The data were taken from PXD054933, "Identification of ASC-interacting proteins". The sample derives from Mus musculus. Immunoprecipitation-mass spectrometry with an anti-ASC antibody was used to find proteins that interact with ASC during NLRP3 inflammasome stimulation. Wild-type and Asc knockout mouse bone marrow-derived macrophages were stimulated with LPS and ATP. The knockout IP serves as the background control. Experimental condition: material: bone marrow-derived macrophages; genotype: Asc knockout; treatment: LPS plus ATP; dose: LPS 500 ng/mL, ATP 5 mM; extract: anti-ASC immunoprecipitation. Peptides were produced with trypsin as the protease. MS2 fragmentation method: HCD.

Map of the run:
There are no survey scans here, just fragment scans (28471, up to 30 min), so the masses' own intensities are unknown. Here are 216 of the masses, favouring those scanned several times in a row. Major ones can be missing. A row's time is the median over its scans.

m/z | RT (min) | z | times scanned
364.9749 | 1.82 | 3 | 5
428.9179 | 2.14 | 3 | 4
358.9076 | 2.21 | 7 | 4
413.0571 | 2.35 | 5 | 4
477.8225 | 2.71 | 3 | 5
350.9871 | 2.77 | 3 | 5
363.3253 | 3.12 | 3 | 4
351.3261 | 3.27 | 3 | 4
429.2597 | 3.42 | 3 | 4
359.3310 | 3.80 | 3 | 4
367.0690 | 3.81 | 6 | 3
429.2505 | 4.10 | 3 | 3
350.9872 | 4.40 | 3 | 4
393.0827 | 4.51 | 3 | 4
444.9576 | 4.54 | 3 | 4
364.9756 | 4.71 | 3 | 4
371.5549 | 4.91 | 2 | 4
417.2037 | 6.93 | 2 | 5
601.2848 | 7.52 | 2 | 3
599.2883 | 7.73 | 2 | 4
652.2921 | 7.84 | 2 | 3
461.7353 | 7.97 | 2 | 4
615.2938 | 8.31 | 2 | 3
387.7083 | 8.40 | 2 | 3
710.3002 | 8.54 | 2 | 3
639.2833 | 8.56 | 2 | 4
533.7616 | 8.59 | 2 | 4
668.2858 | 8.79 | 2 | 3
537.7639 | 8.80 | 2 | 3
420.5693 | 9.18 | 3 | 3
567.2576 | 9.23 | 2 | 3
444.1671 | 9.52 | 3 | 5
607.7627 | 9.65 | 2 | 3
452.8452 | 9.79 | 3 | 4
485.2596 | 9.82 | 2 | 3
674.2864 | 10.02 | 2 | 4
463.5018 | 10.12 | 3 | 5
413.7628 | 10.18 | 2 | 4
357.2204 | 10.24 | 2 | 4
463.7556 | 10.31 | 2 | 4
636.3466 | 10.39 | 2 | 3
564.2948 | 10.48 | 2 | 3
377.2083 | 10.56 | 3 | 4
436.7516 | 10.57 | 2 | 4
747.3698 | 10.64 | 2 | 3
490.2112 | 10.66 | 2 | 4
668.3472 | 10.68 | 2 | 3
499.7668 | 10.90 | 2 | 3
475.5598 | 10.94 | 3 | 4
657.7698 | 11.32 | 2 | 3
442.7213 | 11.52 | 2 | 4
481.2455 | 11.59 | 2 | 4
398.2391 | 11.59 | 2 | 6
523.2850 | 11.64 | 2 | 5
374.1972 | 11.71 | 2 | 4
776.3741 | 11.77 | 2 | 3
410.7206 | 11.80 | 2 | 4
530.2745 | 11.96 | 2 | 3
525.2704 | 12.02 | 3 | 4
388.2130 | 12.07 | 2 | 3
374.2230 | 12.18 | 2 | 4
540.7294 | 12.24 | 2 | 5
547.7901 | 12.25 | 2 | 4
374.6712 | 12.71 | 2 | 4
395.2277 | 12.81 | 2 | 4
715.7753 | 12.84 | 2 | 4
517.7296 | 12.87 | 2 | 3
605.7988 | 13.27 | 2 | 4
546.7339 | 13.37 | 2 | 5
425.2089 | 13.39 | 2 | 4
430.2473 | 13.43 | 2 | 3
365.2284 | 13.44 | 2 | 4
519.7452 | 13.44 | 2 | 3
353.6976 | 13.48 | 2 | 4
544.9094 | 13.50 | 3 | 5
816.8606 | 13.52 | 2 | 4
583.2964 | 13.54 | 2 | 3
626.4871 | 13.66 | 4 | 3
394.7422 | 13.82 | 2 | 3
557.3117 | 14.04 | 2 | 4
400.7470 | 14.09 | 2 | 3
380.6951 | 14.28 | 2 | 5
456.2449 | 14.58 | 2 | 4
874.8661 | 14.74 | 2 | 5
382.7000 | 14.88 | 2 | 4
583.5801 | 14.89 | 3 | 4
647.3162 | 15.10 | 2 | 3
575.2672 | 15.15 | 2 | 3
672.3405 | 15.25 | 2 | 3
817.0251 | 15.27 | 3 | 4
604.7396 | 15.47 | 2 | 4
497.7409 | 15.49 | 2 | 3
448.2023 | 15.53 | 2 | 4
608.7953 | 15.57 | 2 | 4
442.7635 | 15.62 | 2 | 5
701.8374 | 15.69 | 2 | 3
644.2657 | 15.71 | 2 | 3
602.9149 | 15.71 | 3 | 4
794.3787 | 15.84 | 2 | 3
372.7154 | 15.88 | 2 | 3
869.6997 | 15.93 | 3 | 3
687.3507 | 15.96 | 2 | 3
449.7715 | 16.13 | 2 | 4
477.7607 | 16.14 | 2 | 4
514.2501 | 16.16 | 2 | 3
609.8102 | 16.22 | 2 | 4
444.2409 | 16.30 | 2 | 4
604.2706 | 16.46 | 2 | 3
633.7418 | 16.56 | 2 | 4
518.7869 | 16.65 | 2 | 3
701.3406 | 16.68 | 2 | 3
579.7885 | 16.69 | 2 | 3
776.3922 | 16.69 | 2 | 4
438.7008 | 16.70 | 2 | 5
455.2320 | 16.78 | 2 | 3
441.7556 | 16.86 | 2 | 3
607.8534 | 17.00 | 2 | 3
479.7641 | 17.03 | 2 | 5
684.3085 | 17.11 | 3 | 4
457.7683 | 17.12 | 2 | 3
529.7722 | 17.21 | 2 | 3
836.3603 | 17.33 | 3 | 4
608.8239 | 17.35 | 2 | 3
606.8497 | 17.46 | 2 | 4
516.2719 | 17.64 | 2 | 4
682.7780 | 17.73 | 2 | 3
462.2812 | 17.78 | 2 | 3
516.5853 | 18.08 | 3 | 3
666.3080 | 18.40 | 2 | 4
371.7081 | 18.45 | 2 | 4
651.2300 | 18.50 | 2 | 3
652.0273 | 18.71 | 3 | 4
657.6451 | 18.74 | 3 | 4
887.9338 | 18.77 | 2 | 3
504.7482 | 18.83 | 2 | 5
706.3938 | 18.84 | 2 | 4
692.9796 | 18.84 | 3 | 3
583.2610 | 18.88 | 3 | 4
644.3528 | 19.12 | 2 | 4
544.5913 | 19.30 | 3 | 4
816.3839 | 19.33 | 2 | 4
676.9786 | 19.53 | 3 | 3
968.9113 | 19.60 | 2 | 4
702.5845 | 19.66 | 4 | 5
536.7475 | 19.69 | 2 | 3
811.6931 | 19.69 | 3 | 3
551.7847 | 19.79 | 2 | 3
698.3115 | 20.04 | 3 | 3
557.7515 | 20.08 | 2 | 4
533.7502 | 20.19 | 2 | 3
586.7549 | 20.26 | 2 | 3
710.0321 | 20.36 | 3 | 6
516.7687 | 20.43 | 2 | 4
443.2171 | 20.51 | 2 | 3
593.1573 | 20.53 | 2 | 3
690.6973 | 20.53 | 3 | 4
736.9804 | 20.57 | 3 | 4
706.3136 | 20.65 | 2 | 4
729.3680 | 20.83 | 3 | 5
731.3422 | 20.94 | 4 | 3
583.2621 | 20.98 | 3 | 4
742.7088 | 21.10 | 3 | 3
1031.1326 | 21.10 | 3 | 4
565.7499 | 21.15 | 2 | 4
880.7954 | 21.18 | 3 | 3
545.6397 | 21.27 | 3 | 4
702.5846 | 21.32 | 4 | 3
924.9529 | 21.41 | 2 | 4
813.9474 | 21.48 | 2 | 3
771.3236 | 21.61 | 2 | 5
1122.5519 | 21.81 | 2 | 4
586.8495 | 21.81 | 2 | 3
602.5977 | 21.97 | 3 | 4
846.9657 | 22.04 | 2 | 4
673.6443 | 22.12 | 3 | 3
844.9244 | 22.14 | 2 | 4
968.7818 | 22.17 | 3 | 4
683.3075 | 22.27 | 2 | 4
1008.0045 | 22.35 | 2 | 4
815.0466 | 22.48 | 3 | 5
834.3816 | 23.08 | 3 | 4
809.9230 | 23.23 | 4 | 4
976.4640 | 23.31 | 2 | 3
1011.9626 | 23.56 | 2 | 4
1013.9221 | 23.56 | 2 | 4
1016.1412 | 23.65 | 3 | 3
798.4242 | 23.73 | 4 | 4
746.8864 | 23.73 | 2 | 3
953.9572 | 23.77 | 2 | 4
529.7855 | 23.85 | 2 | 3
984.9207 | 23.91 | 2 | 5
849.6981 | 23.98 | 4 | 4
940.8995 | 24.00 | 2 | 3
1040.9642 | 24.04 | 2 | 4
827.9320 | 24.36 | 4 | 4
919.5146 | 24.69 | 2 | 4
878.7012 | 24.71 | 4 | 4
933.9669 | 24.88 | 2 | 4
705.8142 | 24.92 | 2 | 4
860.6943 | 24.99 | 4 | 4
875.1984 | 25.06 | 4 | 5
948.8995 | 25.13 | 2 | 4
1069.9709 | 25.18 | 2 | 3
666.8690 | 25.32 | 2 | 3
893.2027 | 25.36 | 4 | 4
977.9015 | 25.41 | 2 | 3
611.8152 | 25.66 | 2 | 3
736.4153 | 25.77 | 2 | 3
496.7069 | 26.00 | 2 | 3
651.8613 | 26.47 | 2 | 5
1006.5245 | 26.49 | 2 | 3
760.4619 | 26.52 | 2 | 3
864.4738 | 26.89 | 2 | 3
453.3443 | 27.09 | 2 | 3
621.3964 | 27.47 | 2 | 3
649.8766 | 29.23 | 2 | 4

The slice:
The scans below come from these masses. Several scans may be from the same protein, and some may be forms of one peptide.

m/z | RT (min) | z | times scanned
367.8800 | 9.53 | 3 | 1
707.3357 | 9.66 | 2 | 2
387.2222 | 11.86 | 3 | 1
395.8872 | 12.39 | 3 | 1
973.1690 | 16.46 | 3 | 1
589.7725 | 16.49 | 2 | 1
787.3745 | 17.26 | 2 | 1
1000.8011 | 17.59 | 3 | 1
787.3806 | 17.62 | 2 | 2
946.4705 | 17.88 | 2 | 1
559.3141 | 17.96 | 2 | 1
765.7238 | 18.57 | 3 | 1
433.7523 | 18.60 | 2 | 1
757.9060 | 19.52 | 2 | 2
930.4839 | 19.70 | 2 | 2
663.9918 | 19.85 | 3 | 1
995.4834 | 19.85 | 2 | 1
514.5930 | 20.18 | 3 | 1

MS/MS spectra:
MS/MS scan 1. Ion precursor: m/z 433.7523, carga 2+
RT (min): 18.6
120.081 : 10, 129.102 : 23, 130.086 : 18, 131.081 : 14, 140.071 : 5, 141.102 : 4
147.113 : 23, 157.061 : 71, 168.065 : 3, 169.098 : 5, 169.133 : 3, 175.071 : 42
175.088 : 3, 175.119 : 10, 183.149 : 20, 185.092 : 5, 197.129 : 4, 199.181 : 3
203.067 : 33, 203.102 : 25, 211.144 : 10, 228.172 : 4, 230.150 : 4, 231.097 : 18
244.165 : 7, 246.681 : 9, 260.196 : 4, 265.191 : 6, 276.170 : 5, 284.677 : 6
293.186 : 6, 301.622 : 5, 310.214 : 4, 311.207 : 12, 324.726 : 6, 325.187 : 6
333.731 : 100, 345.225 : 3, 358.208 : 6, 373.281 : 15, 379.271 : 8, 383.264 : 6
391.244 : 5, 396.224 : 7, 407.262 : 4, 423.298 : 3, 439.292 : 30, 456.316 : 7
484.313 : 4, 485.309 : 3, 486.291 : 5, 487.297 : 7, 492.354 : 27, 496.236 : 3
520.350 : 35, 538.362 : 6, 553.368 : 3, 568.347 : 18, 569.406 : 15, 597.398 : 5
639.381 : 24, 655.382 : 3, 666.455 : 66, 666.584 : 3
Interpreted peaks: nothing assigned
Peptide: unassigned

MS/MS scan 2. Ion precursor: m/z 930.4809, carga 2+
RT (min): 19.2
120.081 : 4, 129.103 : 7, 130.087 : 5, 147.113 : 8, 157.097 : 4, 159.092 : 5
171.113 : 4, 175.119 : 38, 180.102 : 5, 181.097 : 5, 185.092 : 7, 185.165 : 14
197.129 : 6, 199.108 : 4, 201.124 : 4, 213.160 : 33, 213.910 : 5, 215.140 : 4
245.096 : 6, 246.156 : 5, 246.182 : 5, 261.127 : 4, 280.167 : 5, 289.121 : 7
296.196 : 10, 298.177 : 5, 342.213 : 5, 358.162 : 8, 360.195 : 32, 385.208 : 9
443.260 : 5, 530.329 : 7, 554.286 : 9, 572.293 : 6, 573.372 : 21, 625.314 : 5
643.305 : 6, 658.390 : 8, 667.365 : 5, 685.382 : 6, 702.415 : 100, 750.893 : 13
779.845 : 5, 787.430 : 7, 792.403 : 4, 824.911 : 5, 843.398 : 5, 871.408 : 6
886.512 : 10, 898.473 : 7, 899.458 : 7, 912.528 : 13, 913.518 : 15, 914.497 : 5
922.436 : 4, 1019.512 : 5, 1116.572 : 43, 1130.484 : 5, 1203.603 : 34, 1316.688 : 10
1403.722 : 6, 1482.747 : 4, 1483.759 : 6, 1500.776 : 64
Interpreted peaks: 129.103 (y1-H2O), 130.087 (y1-NH3), 147.113 (y1), 157.097 (PS-CO internal), 171.113 (PT-CO internal), 181.097 (PT-H2O internal), 185.092 (PS internal), 185.165 (a2), 199.108 (PT internal), 201.124 (SL internal), 213.160 (b2), 245.096 (M[Oxidation]P internal), 246.182 (y2), 261.127 (LM[Oxidation] internal), 280.167 (PSL-H2O internal), 296.196 (b3-CH4SO), 298.177 (PSL internal), 360.195 (b3), 385.208 (PSLS internal), 530.329 (y5), 658.390 (y6), 750.893 (y14++), 787.430 (y7), 1019.512 (y9), 1116.572 (y10), 1203.603 (y11), 1316.688 (y12), 1403.722 (y13), 1482.747 (y14-H2O), 1483.759 (y14-NH3), 1500.776 (y14)
Peptide: VLM[Oxidation]PSLSPTMEQGNIVK
Probability correct: 99%
Protein: Pyruvate dehydrogenase protein X component, mitochondrial (Pdhx, Q8BKZ9)

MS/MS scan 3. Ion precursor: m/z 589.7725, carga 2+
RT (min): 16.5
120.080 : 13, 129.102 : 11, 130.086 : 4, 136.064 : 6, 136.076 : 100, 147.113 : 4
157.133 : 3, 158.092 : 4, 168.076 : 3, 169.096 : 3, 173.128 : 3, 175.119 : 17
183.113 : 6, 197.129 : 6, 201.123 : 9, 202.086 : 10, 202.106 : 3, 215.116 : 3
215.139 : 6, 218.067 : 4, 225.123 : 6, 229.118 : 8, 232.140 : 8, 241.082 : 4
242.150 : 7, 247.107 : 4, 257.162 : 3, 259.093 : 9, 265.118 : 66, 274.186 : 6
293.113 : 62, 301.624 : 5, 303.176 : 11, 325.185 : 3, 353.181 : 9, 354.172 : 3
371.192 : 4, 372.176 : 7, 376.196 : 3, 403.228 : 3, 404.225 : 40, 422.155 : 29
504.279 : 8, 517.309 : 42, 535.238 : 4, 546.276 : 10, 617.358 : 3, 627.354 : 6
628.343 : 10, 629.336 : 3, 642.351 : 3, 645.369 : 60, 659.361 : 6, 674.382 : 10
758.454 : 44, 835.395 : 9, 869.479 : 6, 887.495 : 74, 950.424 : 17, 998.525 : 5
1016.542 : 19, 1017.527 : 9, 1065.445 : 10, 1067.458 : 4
Interpreted peaks: 158.092 (y1-NH3), 175.119 (y1), 201.123 (a2), 229.118 (b2), 257.162 (y2-NH3), 274.186 (y2), 403.228 (y3), 504.279 (y4), 617.358 (y5), 674.382 (y6), 835.395 (y7), 950.424 (y8), 1065.445 (y9)
Peptide: LDDC[+58.0055]GLTEVR
Probability correct: 90%
Protein: Ribonuclease inhibitor (Rnh1, Q91VI7)
Another precursor seems to contribute: YEELQITAGR, 2+, precursor 590.31. Ions: 232.140 (y2), 293.113 (b2), 303.176 (y3), 404.225 (y4), 422.155 (b3), 517.309 (y5), 535.238 (b4), 645.369 (y6), 758.454 (y7), 887.495 (y8)

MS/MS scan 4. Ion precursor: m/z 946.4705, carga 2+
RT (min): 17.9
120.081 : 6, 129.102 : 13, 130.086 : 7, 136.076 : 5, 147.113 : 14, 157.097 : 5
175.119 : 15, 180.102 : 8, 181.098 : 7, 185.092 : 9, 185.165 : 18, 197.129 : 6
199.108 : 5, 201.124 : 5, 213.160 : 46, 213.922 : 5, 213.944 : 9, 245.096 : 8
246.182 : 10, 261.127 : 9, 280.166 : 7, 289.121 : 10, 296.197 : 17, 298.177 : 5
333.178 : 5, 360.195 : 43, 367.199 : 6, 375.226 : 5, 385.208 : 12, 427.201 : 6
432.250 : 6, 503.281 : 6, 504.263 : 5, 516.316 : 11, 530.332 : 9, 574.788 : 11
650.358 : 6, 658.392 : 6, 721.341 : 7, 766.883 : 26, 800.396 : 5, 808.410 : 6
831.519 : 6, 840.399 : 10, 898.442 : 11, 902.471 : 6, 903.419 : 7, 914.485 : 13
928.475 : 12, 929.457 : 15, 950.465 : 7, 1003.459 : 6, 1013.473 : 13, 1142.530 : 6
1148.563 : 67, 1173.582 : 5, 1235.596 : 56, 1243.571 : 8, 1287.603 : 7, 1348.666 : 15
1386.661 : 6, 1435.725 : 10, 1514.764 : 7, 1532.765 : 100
Relative to scan 2, this peptide measures about 31.98 Da heavier. Recurring here: that scan's b2, b3, y1, y2, y5 and y6. Moved by the same mass: that scan's y10 to 1148.563, y11 to 1235.596, y12 to 1348.666, y13 to 1435.725, y14 to 1532.765.
Interpreted peaks: 129.102 (y1-H2O), 130.086 (y1-NH3), 147.113 (y1), 157.097 (PS-CO internal), 181.098 (PT-H2O internal), 185.092 (PS internal), 185.165 (a2), 199.108 (PT internal), 201.124 (SL internal), 213.160 (b2), 245.096 (M[Oxidation]P internal), 246.182 (y2), 261.127 (LM[Oxidation] internal), 280.166 (PSL-H2O internal), 296.197 (b3-CH4SO), 298.177 (PSL internal), 360.195 (b3), 385.208 (PSLS internal), 530.332 (y5), 574.788 (y10++), 658.392 (y6), 766.883 (y14++), 808.410 (y15-CH4SO++), 840.399 (y15++), 914.485 (precursor-CH4SO++), 950.465 (y8), 1148.563 (y10), 1235.596 (y11), 1348.666 (y12), 1435.725 (y13), 1514.764 (y14-H2O), 1532.765 (y14)
Peptide: VLM[Oxidation]PSLSPTM[Dioxidation]EQGNIVK
Probability correct: 90%
Protein: Pyruvate dehydrogenase protein X component, mitochondrial (Pdhx, Q8BKZ9)

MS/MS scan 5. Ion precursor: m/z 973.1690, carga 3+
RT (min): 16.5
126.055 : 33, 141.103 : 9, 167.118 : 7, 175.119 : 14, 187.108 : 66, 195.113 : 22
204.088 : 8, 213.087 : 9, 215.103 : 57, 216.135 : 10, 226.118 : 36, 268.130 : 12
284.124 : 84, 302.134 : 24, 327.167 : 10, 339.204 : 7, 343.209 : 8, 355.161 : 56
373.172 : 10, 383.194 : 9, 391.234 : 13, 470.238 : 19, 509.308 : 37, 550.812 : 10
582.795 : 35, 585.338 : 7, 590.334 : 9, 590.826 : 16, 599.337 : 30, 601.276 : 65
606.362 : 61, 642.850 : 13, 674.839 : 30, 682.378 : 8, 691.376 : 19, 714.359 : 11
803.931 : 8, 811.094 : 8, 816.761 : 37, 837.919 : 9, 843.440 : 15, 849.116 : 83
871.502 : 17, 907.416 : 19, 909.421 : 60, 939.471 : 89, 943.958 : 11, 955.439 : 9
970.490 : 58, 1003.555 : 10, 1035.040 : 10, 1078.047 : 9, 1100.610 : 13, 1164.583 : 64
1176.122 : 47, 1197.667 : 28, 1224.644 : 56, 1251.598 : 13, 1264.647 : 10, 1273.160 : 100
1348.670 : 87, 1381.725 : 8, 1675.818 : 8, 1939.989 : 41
Interpreted peaks: 167.118 (PP-CO internal), 175.119 (y1), 187.108 (a2), 195.113 (PP internal), 215.103 (b2), 216.135 (SK internal), 226.118 (QP internal), 284.124 (b3-H2O), 302.134 (b3), 327.167 (PTQ internal), 339.204 (PQI internal), 343.209 (y3), 355.161 (b4-H2O), 373.172 (b4), 391.234 (PPPV internal), 470.238 (y8++), 509.308 (PPVSK internal), 582.795 (y10++), 601.276 (y5), 606.362 (PPPVSK internal), 674.839 (y12++), 714.359 (y6), 837.919 (y15++), 939.471 (y8), 970.490 (y18++), 1078.047 (y20++), 1164.583 (y10), 1176.122 (y22++), 1224.644 (y23++), 1264.647 (y24-NH3++), 1273.160 (y24++), 1348.670 (y12), 1939.989 (y18)
Peptide: DVSAPPPVSKPPAPTQPSPQPQIPC[+58.0055]PAR
Probability correct: 90%
Protein: Pyruvate dehydrogenase protein X component, mitochondrial (Pdhx, Q8BKZ9)

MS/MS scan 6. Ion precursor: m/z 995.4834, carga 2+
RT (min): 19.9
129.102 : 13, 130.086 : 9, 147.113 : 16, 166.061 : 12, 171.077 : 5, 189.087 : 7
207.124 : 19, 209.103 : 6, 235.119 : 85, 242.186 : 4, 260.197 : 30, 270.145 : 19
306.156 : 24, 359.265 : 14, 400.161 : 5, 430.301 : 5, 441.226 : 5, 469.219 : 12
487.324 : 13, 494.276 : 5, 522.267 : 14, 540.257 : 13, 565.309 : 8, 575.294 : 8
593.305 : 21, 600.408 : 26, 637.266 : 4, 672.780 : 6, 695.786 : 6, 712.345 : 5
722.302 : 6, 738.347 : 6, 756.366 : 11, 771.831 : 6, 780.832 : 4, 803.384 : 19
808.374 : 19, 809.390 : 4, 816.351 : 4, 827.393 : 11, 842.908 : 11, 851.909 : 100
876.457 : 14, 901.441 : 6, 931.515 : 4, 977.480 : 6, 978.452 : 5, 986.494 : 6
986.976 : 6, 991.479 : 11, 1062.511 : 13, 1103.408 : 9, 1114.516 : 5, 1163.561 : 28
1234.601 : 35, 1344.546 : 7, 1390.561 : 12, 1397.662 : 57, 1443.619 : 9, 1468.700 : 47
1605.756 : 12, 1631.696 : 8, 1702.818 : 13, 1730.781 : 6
Interpreted peaks: 129.102 (y1-H2O), 130.086 (y1-NH3), 147.113 (y1), 171.077 (b2-H2O), 189.087 (b2), 207.124 (PH-CO internal), 209.103 (HA internal), 235.119 (PH internal), 242.186 (y2-H2O), 260.197 (y2), 270.145 (b3-H2O), 306.156 (PHA internal), 359.265 (y3), 430.301 (y4), 469.219 (PHAY internal), 487.324 (y5), 522.267 (b5), 540.257 (PHAYA internal), 565.309 (a6), 575.294 (b6-H2O), 593.305 (b6), 600.408 (y6), 695.786 (b13++), 756.366 (b7), 771.831 (b15-H2O++), 780.832 (b15++), 803.384 (y15++), 809.390 (b8-H2O), 816.351 (b16++), 842.908 (y16-H2O++), 851.909 (y16++), 876.457 (y8), 901.441 (y17++), 986.976 (precursor-NH3++), 991.479 (y9), 1062.511 (y10), 1114.516 (b11), 1163.561 (y11), 1234.601 (y12), 1390.561 (b13), 1397.662 (y13), 1468.700 (y14), 1605.756 (y15), 1631.696 (b16), 1702.818 (y16), 1730.781 (b17)
Peptide: STVPHAYATADC[+58.0055]DLGAVLK
Probability correct: 90%
Protein: Pyruvate dehydrogenase protein X component, mitochondrial (Pdhx, Q8BKZ9)

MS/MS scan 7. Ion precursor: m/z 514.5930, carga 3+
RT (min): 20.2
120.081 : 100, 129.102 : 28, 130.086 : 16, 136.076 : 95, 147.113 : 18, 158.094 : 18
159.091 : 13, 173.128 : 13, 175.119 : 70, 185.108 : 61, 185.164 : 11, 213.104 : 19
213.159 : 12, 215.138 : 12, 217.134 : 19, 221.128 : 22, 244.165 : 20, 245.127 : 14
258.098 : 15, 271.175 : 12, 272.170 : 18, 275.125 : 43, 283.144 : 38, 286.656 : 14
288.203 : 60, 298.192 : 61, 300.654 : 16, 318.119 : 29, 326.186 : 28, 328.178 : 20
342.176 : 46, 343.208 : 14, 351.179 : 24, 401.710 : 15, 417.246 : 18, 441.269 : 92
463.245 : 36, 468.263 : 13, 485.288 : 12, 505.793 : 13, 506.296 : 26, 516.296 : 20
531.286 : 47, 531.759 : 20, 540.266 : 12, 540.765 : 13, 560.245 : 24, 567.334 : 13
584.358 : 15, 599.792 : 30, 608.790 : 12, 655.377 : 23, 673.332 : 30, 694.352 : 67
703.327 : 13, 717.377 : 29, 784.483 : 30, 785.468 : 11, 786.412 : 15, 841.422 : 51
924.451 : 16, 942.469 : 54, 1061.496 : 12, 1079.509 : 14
Interpreted peaks: 120.081 (immonium F), 136.076 (immonium Y), 158.094 (y1-NH3), 159.091 (immonium W), 175.119 (y1), 271.175 (y2-NH3), 288.203 (y2), 300.654 (b4++), 351.179 (b5++), 417.246 (y3), 531.286 (y4), 531.759 (y8-NH3++), 540.266 (y8++), 540.765 (y8++ M+1), 694.352 (y5), 841.422 (y6), 924.451 (y7-H2O), 942.469 (y7)
Peptide: IWYHTFYNELR
Probability correct: 90%
Protein: Beta-actin-like protein 2 (Actbl2, Q8BFZ3)

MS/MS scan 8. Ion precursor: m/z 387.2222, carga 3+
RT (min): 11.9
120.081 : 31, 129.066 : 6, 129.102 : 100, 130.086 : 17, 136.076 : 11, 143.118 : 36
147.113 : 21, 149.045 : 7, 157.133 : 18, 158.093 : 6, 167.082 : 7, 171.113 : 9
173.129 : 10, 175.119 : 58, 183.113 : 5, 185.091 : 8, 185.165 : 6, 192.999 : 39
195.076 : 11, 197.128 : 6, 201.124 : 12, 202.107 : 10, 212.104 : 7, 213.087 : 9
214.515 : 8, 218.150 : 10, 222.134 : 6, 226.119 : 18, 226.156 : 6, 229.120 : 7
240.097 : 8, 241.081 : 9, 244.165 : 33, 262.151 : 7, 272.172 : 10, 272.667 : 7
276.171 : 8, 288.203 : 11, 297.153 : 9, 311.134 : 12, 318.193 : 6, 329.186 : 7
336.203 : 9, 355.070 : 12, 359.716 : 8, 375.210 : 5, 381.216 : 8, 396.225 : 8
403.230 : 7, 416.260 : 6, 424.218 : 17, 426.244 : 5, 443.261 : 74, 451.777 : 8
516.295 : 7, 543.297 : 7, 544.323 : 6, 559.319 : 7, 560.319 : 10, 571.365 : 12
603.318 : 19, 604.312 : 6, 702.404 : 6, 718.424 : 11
Interpreted peaks: 120.081 (immonium F), 129.102 (y1-H2O), 130.086 (y1-NH3), 147.113 (y1), 201.124 (y2-NH3), 218.150 (y2), 222.134 (y4++), 240.097 (b2-H2O), 241.081 (b2-NH3), 297.153 (PQA internal), 311.134 (b3-H2O), 329.186 (y3-NH3), 359.716 (y6++), 381.216 (precursor-H2O+++), 416.260 (y7++), 424.218 (b4-H2O), 443.261 (y4), 451.777 (y8++), 516.295 (y9++), 718.424 (y6)
Peptide: QEALFKPQAK
Probability correct: 99%
Protein: TRAF family member-associated NF-kappa-B activator (Tank, P70347)

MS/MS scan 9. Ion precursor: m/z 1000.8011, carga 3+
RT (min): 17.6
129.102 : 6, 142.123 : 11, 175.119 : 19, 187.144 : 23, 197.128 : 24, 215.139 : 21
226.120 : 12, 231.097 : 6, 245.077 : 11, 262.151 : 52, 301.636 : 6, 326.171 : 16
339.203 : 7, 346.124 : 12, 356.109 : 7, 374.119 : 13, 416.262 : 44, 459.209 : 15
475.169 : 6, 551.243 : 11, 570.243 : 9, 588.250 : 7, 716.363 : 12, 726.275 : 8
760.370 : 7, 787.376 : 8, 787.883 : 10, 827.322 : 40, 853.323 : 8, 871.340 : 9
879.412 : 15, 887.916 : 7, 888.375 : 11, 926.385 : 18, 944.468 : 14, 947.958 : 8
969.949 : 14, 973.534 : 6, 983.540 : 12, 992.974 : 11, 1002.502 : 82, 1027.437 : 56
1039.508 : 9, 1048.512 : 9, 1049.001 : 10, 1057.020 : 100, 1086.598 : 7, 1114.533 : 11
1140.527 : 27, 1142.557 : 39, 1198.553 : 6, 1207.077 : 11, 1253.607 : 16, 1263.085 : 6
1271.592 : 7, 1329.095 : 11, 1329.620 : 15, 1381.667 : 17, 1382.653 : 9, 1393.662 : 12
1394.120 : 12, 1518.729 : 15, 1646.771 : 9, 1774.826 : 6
Interpreted peaks: 175.119 (y1), 187.144 (a2), 197.128 (b2-H2O), 215.139 (b2), 226.120 (PQ internal), 231.097 (TE internal), 245.077 (ED internal), 262.151 (y2), 326.171 (b3-H2O), 339.203 (PQL internal), 346.124 (TED internal), 356.109 (EDE-H2O internal), 374.119 (EDE internal), 459.209 (b4), 475.169 (TEDE internal), 551.243 (y5), 570.243 (b5-H2O), 588.250 (b5), 827.322 (y7), 871.340 (b8-NH3), 879.412 (y15-NH3++), 887.916 (y15++), 926.385 (y8), 944.468 (y16++), 1027.437 (y9), 1048.512 (y18-NH3++), 1057.020 (y18++), 1140.527 (y10), 1142.557 (y20++), 1198.553 (y21-NH3++), 1207.077 (y21++), 1253.607 (y11), 1263.085 (y22-NH3++), 1271.592 (y22++), 1329.095 (y23++), 1381.667 (y12), 1518.729 (y13), 1646.771 (y14), 1774.826 (y15)
Peptide: LTEDEEGNPQLQQHQLITVT[Formyl]M[Oxidation]SSDSR
Probability correct: 35%
Lower-ranked matches: LTEDEEGNPQLQQHQLITVTM[Oxidation]S[Formyl]SDSR (25%); LTEDEEGNPQLQQHQLITVTM[Oxidation]SS[Formyl]DSR (25%)
Protein: Pyruvate dehydrogenase protein X component, mitochondrial (Pdhx, Q8BKZ9)

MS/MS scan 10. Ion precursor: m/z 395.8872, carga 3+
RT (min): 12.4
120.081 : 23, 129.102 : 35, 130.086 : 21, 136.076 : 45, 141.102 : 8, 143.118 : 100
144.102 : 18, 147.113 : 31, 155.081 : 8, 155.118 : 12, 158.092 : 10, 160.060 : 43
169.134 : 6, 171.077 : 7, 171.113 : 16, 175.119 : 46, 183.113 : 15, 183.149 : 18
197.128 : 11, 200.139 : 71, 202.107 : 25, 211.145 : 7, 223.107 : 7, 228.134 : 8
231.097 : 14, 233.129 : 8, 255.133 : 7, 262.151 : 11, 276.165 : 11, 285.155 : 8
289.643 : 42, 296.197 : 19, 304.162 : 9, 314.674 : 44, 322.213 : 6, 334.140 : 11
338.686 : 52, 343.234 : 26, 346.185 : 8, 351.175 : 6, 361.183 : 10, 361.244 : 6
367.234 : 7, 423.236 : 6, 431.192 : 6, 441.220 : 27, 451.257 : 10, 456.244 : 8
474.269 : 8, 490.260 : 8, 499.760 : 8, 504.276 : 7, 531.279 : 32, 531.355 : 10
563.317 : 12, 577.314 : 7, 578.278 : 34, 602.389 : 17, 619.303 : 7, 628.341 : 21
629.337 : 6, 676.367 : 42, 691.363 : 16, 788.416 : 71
Interpreted peaks: 143.118 (a2), 158.092 (y1-NH3), 171.113 (b2), 175.119 (y1), 285.155 (b3), 289.643 (y4++), 304.162 (y2), 346.185 (y5++), 441.220 (y3), 451.257 (y7++), 499.760 (y8-NH3++), 578.278 (y4), 691.363 (y5), 788.416 (y6)
Peptide: GLNIPLHHER
Probability correct: 99%
Protein: TRAF family member-associated NF-kappa-B activator (Tank, P70347)

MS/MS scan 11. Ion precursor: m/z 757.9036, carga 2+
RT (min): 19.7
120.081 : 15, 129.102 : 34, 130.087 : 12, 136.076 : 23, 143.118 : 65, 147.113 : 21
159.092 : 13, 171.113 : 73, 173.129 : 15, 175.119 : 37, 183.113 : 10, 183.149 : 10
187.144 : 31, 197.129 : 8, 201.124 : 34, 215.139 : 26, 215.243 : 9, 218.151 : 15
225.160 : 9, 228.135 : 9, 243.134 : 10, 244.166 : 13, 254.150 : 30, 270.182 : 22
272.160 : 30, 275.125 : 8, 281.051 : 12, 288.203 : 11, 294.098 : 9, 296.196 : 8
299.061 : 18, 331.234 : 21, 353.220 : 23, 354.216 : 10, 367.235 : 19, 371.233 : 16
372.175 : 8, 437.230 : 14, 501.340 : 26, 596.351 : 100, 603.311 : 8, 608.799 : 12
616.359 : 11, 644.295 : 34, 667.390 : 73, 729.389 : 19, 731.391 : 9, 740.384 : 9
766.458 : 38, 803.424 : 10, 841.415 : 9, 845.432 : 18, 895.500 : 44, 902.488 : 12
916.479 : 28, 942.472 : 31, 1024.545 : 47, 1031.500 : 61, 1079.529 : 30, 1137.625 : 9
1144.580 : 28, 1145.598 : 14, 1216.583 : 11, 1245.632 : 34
Interpreted peaks: 129.102 (y1-H2O), 130.087 (y1-NH3), 143.118 (a2), 147.113 (y1), 171.113 (b2), 201.124 (y2-NH3), 218.151 (y2), 270.182 (b3), 331.234 (y3), 353.220 (b4-H2O), 371.233 (b4), 501.340 (y5), 616.359 (y6), 731.391 (y7), 845.432 (y8), 916.479 (y9), 1031.500 (y10), 1144.580 (y11), 1245.632 (y12)
Peptide: AVVTLDANDDGILAK
Probability correct: 99%
Protein: Pyruvate dehydrogenase protein X component, mitochondrial (Pdhx, Q8BKZ9)

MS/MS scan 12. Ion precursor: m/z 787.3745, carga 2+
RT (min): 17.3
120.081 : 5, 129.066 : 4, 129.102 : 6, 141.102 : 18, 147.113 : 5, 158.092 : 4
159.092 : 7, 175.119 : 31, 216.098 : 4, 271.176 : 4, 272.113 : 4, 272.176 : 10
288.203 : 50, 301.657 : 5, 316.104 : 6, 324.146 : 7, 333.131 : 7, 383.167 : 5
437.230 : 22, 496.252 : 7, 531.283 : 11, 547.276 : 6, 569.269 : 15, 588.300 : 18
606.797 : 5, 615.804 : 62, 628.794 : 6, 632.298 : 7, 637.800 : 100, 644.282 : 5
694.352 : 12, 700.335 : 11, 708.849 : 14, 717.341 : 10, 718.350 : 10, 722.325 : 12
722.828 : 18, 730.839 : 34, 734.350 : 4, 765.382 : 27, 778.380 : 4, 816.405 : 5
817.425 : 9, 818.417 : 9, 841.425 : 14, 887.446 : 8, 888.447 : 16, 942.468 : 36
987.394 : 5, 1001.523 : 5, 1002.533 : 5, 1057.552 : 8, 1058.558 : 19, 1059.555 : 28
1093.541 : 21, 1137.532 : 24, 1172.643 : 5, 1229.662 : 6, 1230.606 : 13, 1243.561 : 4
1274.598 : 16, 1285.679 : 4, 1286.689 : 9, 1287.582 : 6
Interpreted peaks: nothing assigned
Peptide: no reliable match

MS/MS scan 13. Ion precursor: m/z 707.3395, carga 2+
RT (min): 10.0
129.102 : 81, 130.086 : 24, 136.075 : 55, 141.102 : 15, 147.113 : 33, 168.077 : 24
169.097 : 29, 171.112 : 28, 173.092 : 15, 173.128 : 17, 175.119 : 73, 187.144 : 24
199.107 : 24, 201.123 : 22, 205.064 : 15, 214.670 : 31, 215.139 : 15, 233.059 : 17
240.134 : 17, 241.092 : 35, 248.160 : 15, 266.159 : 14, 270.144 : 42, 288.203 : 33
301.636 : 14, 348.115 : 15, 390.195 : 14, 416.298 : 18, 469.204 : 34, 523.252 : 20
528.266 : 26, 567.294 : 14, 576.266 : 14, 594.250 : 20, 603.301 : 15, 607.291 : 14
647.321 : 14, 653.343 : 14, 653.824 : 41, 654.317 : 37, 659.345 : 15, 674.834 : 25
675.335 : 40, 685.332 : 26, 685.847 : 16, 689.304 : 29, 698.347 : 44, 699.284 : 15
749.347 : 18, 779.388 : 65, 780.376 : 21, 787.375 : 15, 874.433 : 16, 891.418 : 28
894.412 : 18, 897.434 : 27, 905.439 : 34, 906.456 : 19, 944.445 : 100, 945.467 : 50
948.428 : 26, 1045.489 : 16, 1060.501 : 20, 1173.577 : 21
Interpreted peaks: 175.119 (y1), 241.092 (b2), 469.204 (b4), 659.345 (y7), 874.433 (y9), 945.467 (y10), 1060.501 (y11), 1173.577 (y12)
Peptide: H[Oxidation]SLDASQGTATGPR
Probability correct: 35%
Protein: Pyruvate dehydrogenase protein X component, mitochondrial (Pdhx, Q8BKZ9), if the peptide is right

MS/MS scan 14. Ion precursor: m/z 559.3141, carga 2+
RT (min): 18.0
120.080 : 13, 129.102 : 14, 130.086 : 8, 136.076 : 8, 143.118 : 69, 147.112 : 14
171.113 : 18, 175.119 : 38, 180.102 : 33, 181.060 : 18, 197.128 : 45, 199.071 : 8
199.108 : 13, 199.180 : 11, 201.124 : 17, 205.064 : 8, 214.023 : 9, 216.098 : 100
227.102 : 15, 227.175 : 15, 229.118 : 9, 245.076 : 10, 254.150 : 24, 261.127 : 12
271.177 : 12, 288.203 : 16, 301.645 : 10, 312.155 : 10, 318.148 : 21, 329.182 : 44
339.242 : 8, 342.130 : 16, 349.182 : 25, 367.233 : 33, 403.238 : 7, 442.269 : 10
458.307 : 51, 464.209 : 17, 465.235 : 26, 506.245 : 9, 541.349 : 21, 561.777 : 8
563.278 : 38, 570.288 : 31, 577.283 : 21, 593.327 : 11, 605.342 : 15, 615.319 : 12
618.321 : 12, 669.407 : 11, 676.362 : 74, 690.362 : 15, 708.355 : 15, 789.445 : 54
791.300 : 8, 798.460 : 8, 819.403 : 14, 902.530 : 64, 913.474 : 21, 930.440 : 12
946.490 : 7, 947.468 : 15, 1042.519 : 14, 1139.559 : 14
Interpreted peaks: 175.119 (y1), 199.071 (b2-NH3), 216.098 (b2), 312.155 (b3-NH3), 329.182 (b3), 349.182 (y3), 442.269 (b4), 464.209 (y4), 563.278 (y5), 676.362 (y6), 789.445 (y7), 902.530 (y8)
Peptide: SQLLLVDSSR
Probability correct: 99%
Protein: TRAF family member-associated NF-kappa-B activator (Tank, P70347)

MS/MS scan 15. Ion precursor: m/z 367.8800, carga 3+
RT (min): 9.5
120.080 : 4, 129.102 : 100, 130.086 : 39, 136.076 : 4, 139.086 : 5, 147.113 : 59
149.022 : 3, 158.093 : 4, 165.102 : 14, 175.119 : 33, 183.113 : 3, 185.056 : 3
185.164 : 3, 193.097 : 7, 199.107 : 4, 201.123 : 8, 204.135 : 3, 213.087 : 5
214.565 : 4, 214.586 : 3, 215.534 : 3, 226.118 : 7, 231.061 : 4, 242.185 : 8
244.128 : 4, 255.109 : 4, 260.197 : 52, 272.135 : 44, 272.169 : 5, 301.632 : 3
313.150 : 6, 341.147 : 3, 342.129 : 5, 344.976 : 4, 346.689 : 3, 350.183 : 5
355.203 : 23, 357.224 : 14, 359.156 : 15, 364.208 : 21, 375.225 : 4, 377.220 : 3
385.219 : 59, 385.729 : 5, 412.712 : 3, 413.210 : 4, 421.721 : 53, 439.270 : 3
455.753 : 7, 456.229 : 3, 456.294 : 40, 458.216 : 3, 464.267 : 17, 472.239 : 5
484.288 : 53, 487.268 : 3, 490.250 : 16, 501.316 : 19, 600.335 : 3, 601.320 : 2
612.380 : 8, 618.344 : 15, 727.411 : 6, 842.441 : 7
Interpreted peaks: 129.102 (y1-H2O), 130.086 (y1-NH3), 147.113 (y1), 231.061 (DD internal), 242.185 (y2-H2O), 244.128 (KD internal), 255.109 (b2-NH3), 260.197 (y2), 272.135 (b2), 355.203 (b6-H2O++), 357.224 (a3), 359.156 (KDD internal), 364.208 (b6++), 375.225 (y3), 385.219 (b3), 412.712 (b7-H2O++), 413.210 (b7-NH3++), 421.721 (b7++), 456.294 (a4), 472.239 (y4-H2O), 484.288 (b4), 490.250 (y4), 600.335 (y5-H2O), 601.320 (y5-NH3), 612.380 (b5), 618.344 (y5), 727.411 (b6), 842.441 (b7)
Peptide: RDLVKDDIK
Probability correct: 99%
Protein: Pyruvate dehydrogenase protein X component, mitochondrial (Pdhx, Q8BKZ9)

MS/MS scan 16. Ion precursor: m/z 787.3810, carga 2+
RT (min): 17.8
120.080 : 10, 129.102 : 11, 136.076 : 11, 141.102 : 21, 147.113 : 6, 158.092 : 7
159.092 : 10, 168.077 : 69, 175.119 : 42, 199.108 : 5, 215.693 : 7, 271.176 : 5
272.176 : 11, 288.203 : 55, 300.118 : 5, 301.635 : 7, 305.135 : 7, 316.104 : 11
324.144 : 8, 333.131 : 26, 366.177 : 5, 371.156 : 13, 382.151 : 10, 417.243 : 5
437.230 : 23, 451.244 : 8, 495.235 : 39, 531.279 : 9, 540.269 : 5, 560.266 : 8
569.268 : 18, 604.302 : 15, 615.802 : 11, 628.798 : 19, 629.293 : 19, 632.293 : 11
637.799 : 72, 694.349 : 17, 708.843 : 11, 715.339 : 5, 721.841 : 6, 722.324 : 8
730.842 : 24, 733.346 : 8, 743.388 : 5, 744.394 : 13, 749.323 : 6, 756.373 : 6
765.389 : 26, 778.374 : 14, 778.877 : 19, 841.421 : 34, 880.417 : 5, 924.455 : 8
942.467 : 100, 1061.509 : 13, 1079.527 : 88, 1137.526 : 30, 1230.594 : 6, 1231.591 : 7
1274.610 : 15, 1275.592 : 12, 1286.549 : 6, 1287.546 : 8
Relative to scan 7, the neutral mass is about 31.99 Da heavier. The peaks in common include scan 7's y1, y2, y3, y5, y6, y7 and y8++.
Interpreted peaks: 120.080 (immonium F), 136.076 (immonium Y), 158.092 (y1-NH3), 159.092 (immonium W), 175.119 (y1), 271.176 (y2-NH3), 288.203 (y2), 417.243 (y3), 540.269 (y8++), 694.349 (y5), 722.324 (y10-NH3++), 730.842 (y10++), 778.374 (precursor-H2O++), 778.877 (precursor-H2O++ M+1), 841.421 (y6), 924.455 (y7-H2O), 942.467 (y7), 1061.509 (y8-H2O), 1079.527 (y8), 1286.549 (b9), 1287.546 (b9 M+1)
Peptide: IW[Dioxidation]YHTFYNELR
Probability correct: 60%
Protein: Beta-actin-like protein 2 (Actbl2, Q8BFZ3), if the peptide is right

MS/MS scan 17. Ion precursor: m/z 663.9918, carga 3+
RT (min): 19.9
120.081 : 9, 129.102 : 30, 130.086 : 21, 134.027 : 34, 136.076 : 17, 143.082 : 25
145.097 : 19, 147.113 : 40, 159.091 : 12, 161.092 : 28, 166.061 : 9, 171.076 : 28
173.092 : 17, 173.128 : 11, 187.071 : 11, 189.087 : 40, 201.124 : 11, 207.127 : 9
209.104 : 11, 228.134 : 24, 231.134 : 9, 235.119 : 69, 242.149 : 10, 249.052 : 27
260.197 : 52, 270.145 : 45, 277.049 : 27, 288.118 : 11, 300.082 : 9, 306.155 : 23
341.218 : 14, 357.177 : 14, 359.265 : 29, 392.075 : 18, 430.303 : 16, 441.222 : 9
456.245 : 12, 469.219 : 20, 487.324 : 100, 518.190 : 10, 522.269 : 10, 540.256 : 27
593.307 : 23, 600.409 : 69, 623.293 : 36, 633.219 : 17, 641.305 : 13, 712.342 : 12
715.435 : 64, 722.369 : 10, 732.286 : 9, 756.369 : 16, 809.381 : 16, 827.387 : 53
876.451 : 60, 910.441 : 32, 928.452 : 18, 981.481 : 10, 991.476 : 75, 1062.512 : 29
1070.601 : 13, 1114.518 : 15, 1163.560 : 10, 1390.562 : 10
Same neutral mass as scan 6, in a different charge state and at about the same time. Recurring here: scan 6's y3, y4, y5, y6, y8, y9, y10 and y11.
Interpreted peaks: 129.102 (y1-H2O), 130.086 (y1-NH3), 136.076 (immonium Y), 145.097 (AT-CO internal), 147.113 (y1), 161.092 (a2), 171.076 (b2-H2O), 173.092 (AT internal), 173.128 (TV-CO internal), 187.071 (AD internal), 189.087 (b2), 201.124 (TV internal), 209.104 (HA internal), 228.134 (GAV internal), 235.119 (PH internal), 242.149 (LGA internal), 249.052 (DC[+58.0055]-CO internal), 260.197 (y2), 270.145 (b3-H2O), 277.049 (DC[+58.0055] internal), 288.118 (TAD internal), 306.155 (PHA internal), 341.218 (LGAV internal), 357.177 (DLGA internal), 359.265 (y3), 392.075 (DC[+58.0055]D internal), 430.303 (y4), 469.219 (PHAY internal), 487.324 (y5), 522.269 (b5), 540.256 (PHAYA internal), 593.307 (b6), 600.409 (y6), 641.305 (PHAYAT internal), 715.435 (y7), 756.369 (b7), 876.451 (y8), 910.441 (b9-H2O), 928.452 (b9), 981.481 (b10-H2O), 991.476 (y9), 1062.512 (y10), 1114.518 (b11), 1163.560 (y11), 1390.562 (b13)
Peptide: STVPHAYATADC[+58.0055]DLGAVLK
Probability correct: 90%
Protein: Pyruvate dehydrogenase protein X component, mitochondrial (Pdhx, Q8BKZ9)

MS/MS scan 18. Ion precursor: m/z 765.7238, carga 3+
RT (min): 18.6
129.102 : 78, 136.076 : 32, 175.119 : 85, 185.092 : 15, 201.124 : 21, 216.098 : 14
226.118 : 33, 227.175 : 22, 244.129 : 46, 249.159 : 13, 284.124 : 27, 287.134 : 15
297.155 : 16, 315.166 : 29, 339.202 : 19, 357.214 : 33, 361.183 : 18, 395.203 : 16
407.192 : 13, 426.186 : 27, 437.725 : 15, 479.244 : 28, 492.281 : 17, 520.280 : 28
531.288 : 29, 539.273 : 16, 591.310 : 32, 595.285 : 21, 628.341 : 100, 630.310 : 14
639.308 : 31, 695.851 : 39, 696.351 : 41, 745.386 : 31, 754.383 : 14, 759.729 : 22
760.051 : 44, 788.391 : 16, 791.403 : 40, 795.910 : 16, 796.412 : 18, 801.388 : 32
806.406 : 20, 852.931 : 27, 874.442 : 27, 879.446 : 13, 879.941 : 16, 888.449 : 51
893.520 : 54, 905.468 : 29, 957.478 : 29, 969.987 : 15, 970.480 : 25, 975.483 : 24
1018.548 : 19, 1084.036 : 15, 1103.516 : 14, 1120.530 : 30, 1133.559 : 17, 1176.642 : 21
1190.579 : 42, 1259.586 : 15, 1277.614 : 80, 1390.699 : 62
Interpreted peaks: nothing assigned
Peptide: no peptide assigned

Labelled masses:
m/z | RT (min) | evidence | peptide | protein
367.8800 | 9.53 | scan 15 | RDLVKDDIK | Pdhx
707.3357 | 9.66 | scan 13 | H[Oxidation]SLDASQGTATGPR (only a guess) | Pdhx, if the peptide is right
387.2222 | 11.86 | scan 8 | QEALFKPQAK | Tank
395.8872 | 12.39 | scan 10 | GLNIPLHHER | Tank
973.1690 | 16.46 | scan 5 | DVSAPPPVSKPPAPTQPSPQPQIPC[+58.0055]PAR | Pdhx
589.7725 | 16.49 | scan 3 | LDDC[+58.0055]GLTEVR | Rnh1
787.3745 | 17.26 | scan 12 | unassigned | -
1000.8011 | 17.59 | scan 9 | LTEDEEGNPQLQQHQLITVT[Formyl]M[Oxidation]SSDSR (site uncertain) | Pdhx
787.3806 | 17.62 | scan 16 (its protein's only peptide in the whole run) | IW[Dioxidation]YHTFYNELR (uncertain) | Actbl2, if the peptide is right (rests on one peptide)
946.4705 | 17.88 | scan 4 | VLM[Oxidation]PSLSPTM[Dioxidation]EQGNIVK | Pdhx
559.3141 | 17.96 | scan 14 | SQLLLVDSSR | Tank
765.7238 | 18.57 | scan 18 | unassigned | -
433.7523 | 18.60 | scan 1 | unassigned | -
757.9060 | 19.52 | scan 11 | AVVTLDANDDGILAK | Pdhx
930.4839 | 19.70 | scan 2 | VLM[Oxidation]PSLSPTMEQGNIVK | Pdhx
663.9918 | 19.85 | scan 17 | STVPHAYATADC[+58.0055]DLGAVLK | Pdhx
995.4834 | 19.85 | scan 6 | STVPHAYATADC[+58.0055]DLGAVLK | Pdhx
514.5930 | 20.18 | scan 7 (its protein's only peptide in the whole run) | IWYHTFYNELR | Actbl2 (rests on one peptide)

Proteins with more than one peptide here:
- Scans 2, 4, 5, 6, 9, 11, 15 and 17: 6 peptides of Pyruvate dehydrogenase protein X component, mitochondrial (Pdhx, Q8BKZ9). These scans cover residues 59-75, 98-112, 146-173, 296-314, 317-325 and 451-476 of its 501 residues. Scan 13 may belong here too.
- Scans 8, 10 and 14: 3 peptides of TRAF family member-associated NF-kappa-B activator (Tank, P70347). These scans cover residues 95-104, 159-168 and 223-232 of its 448 residues.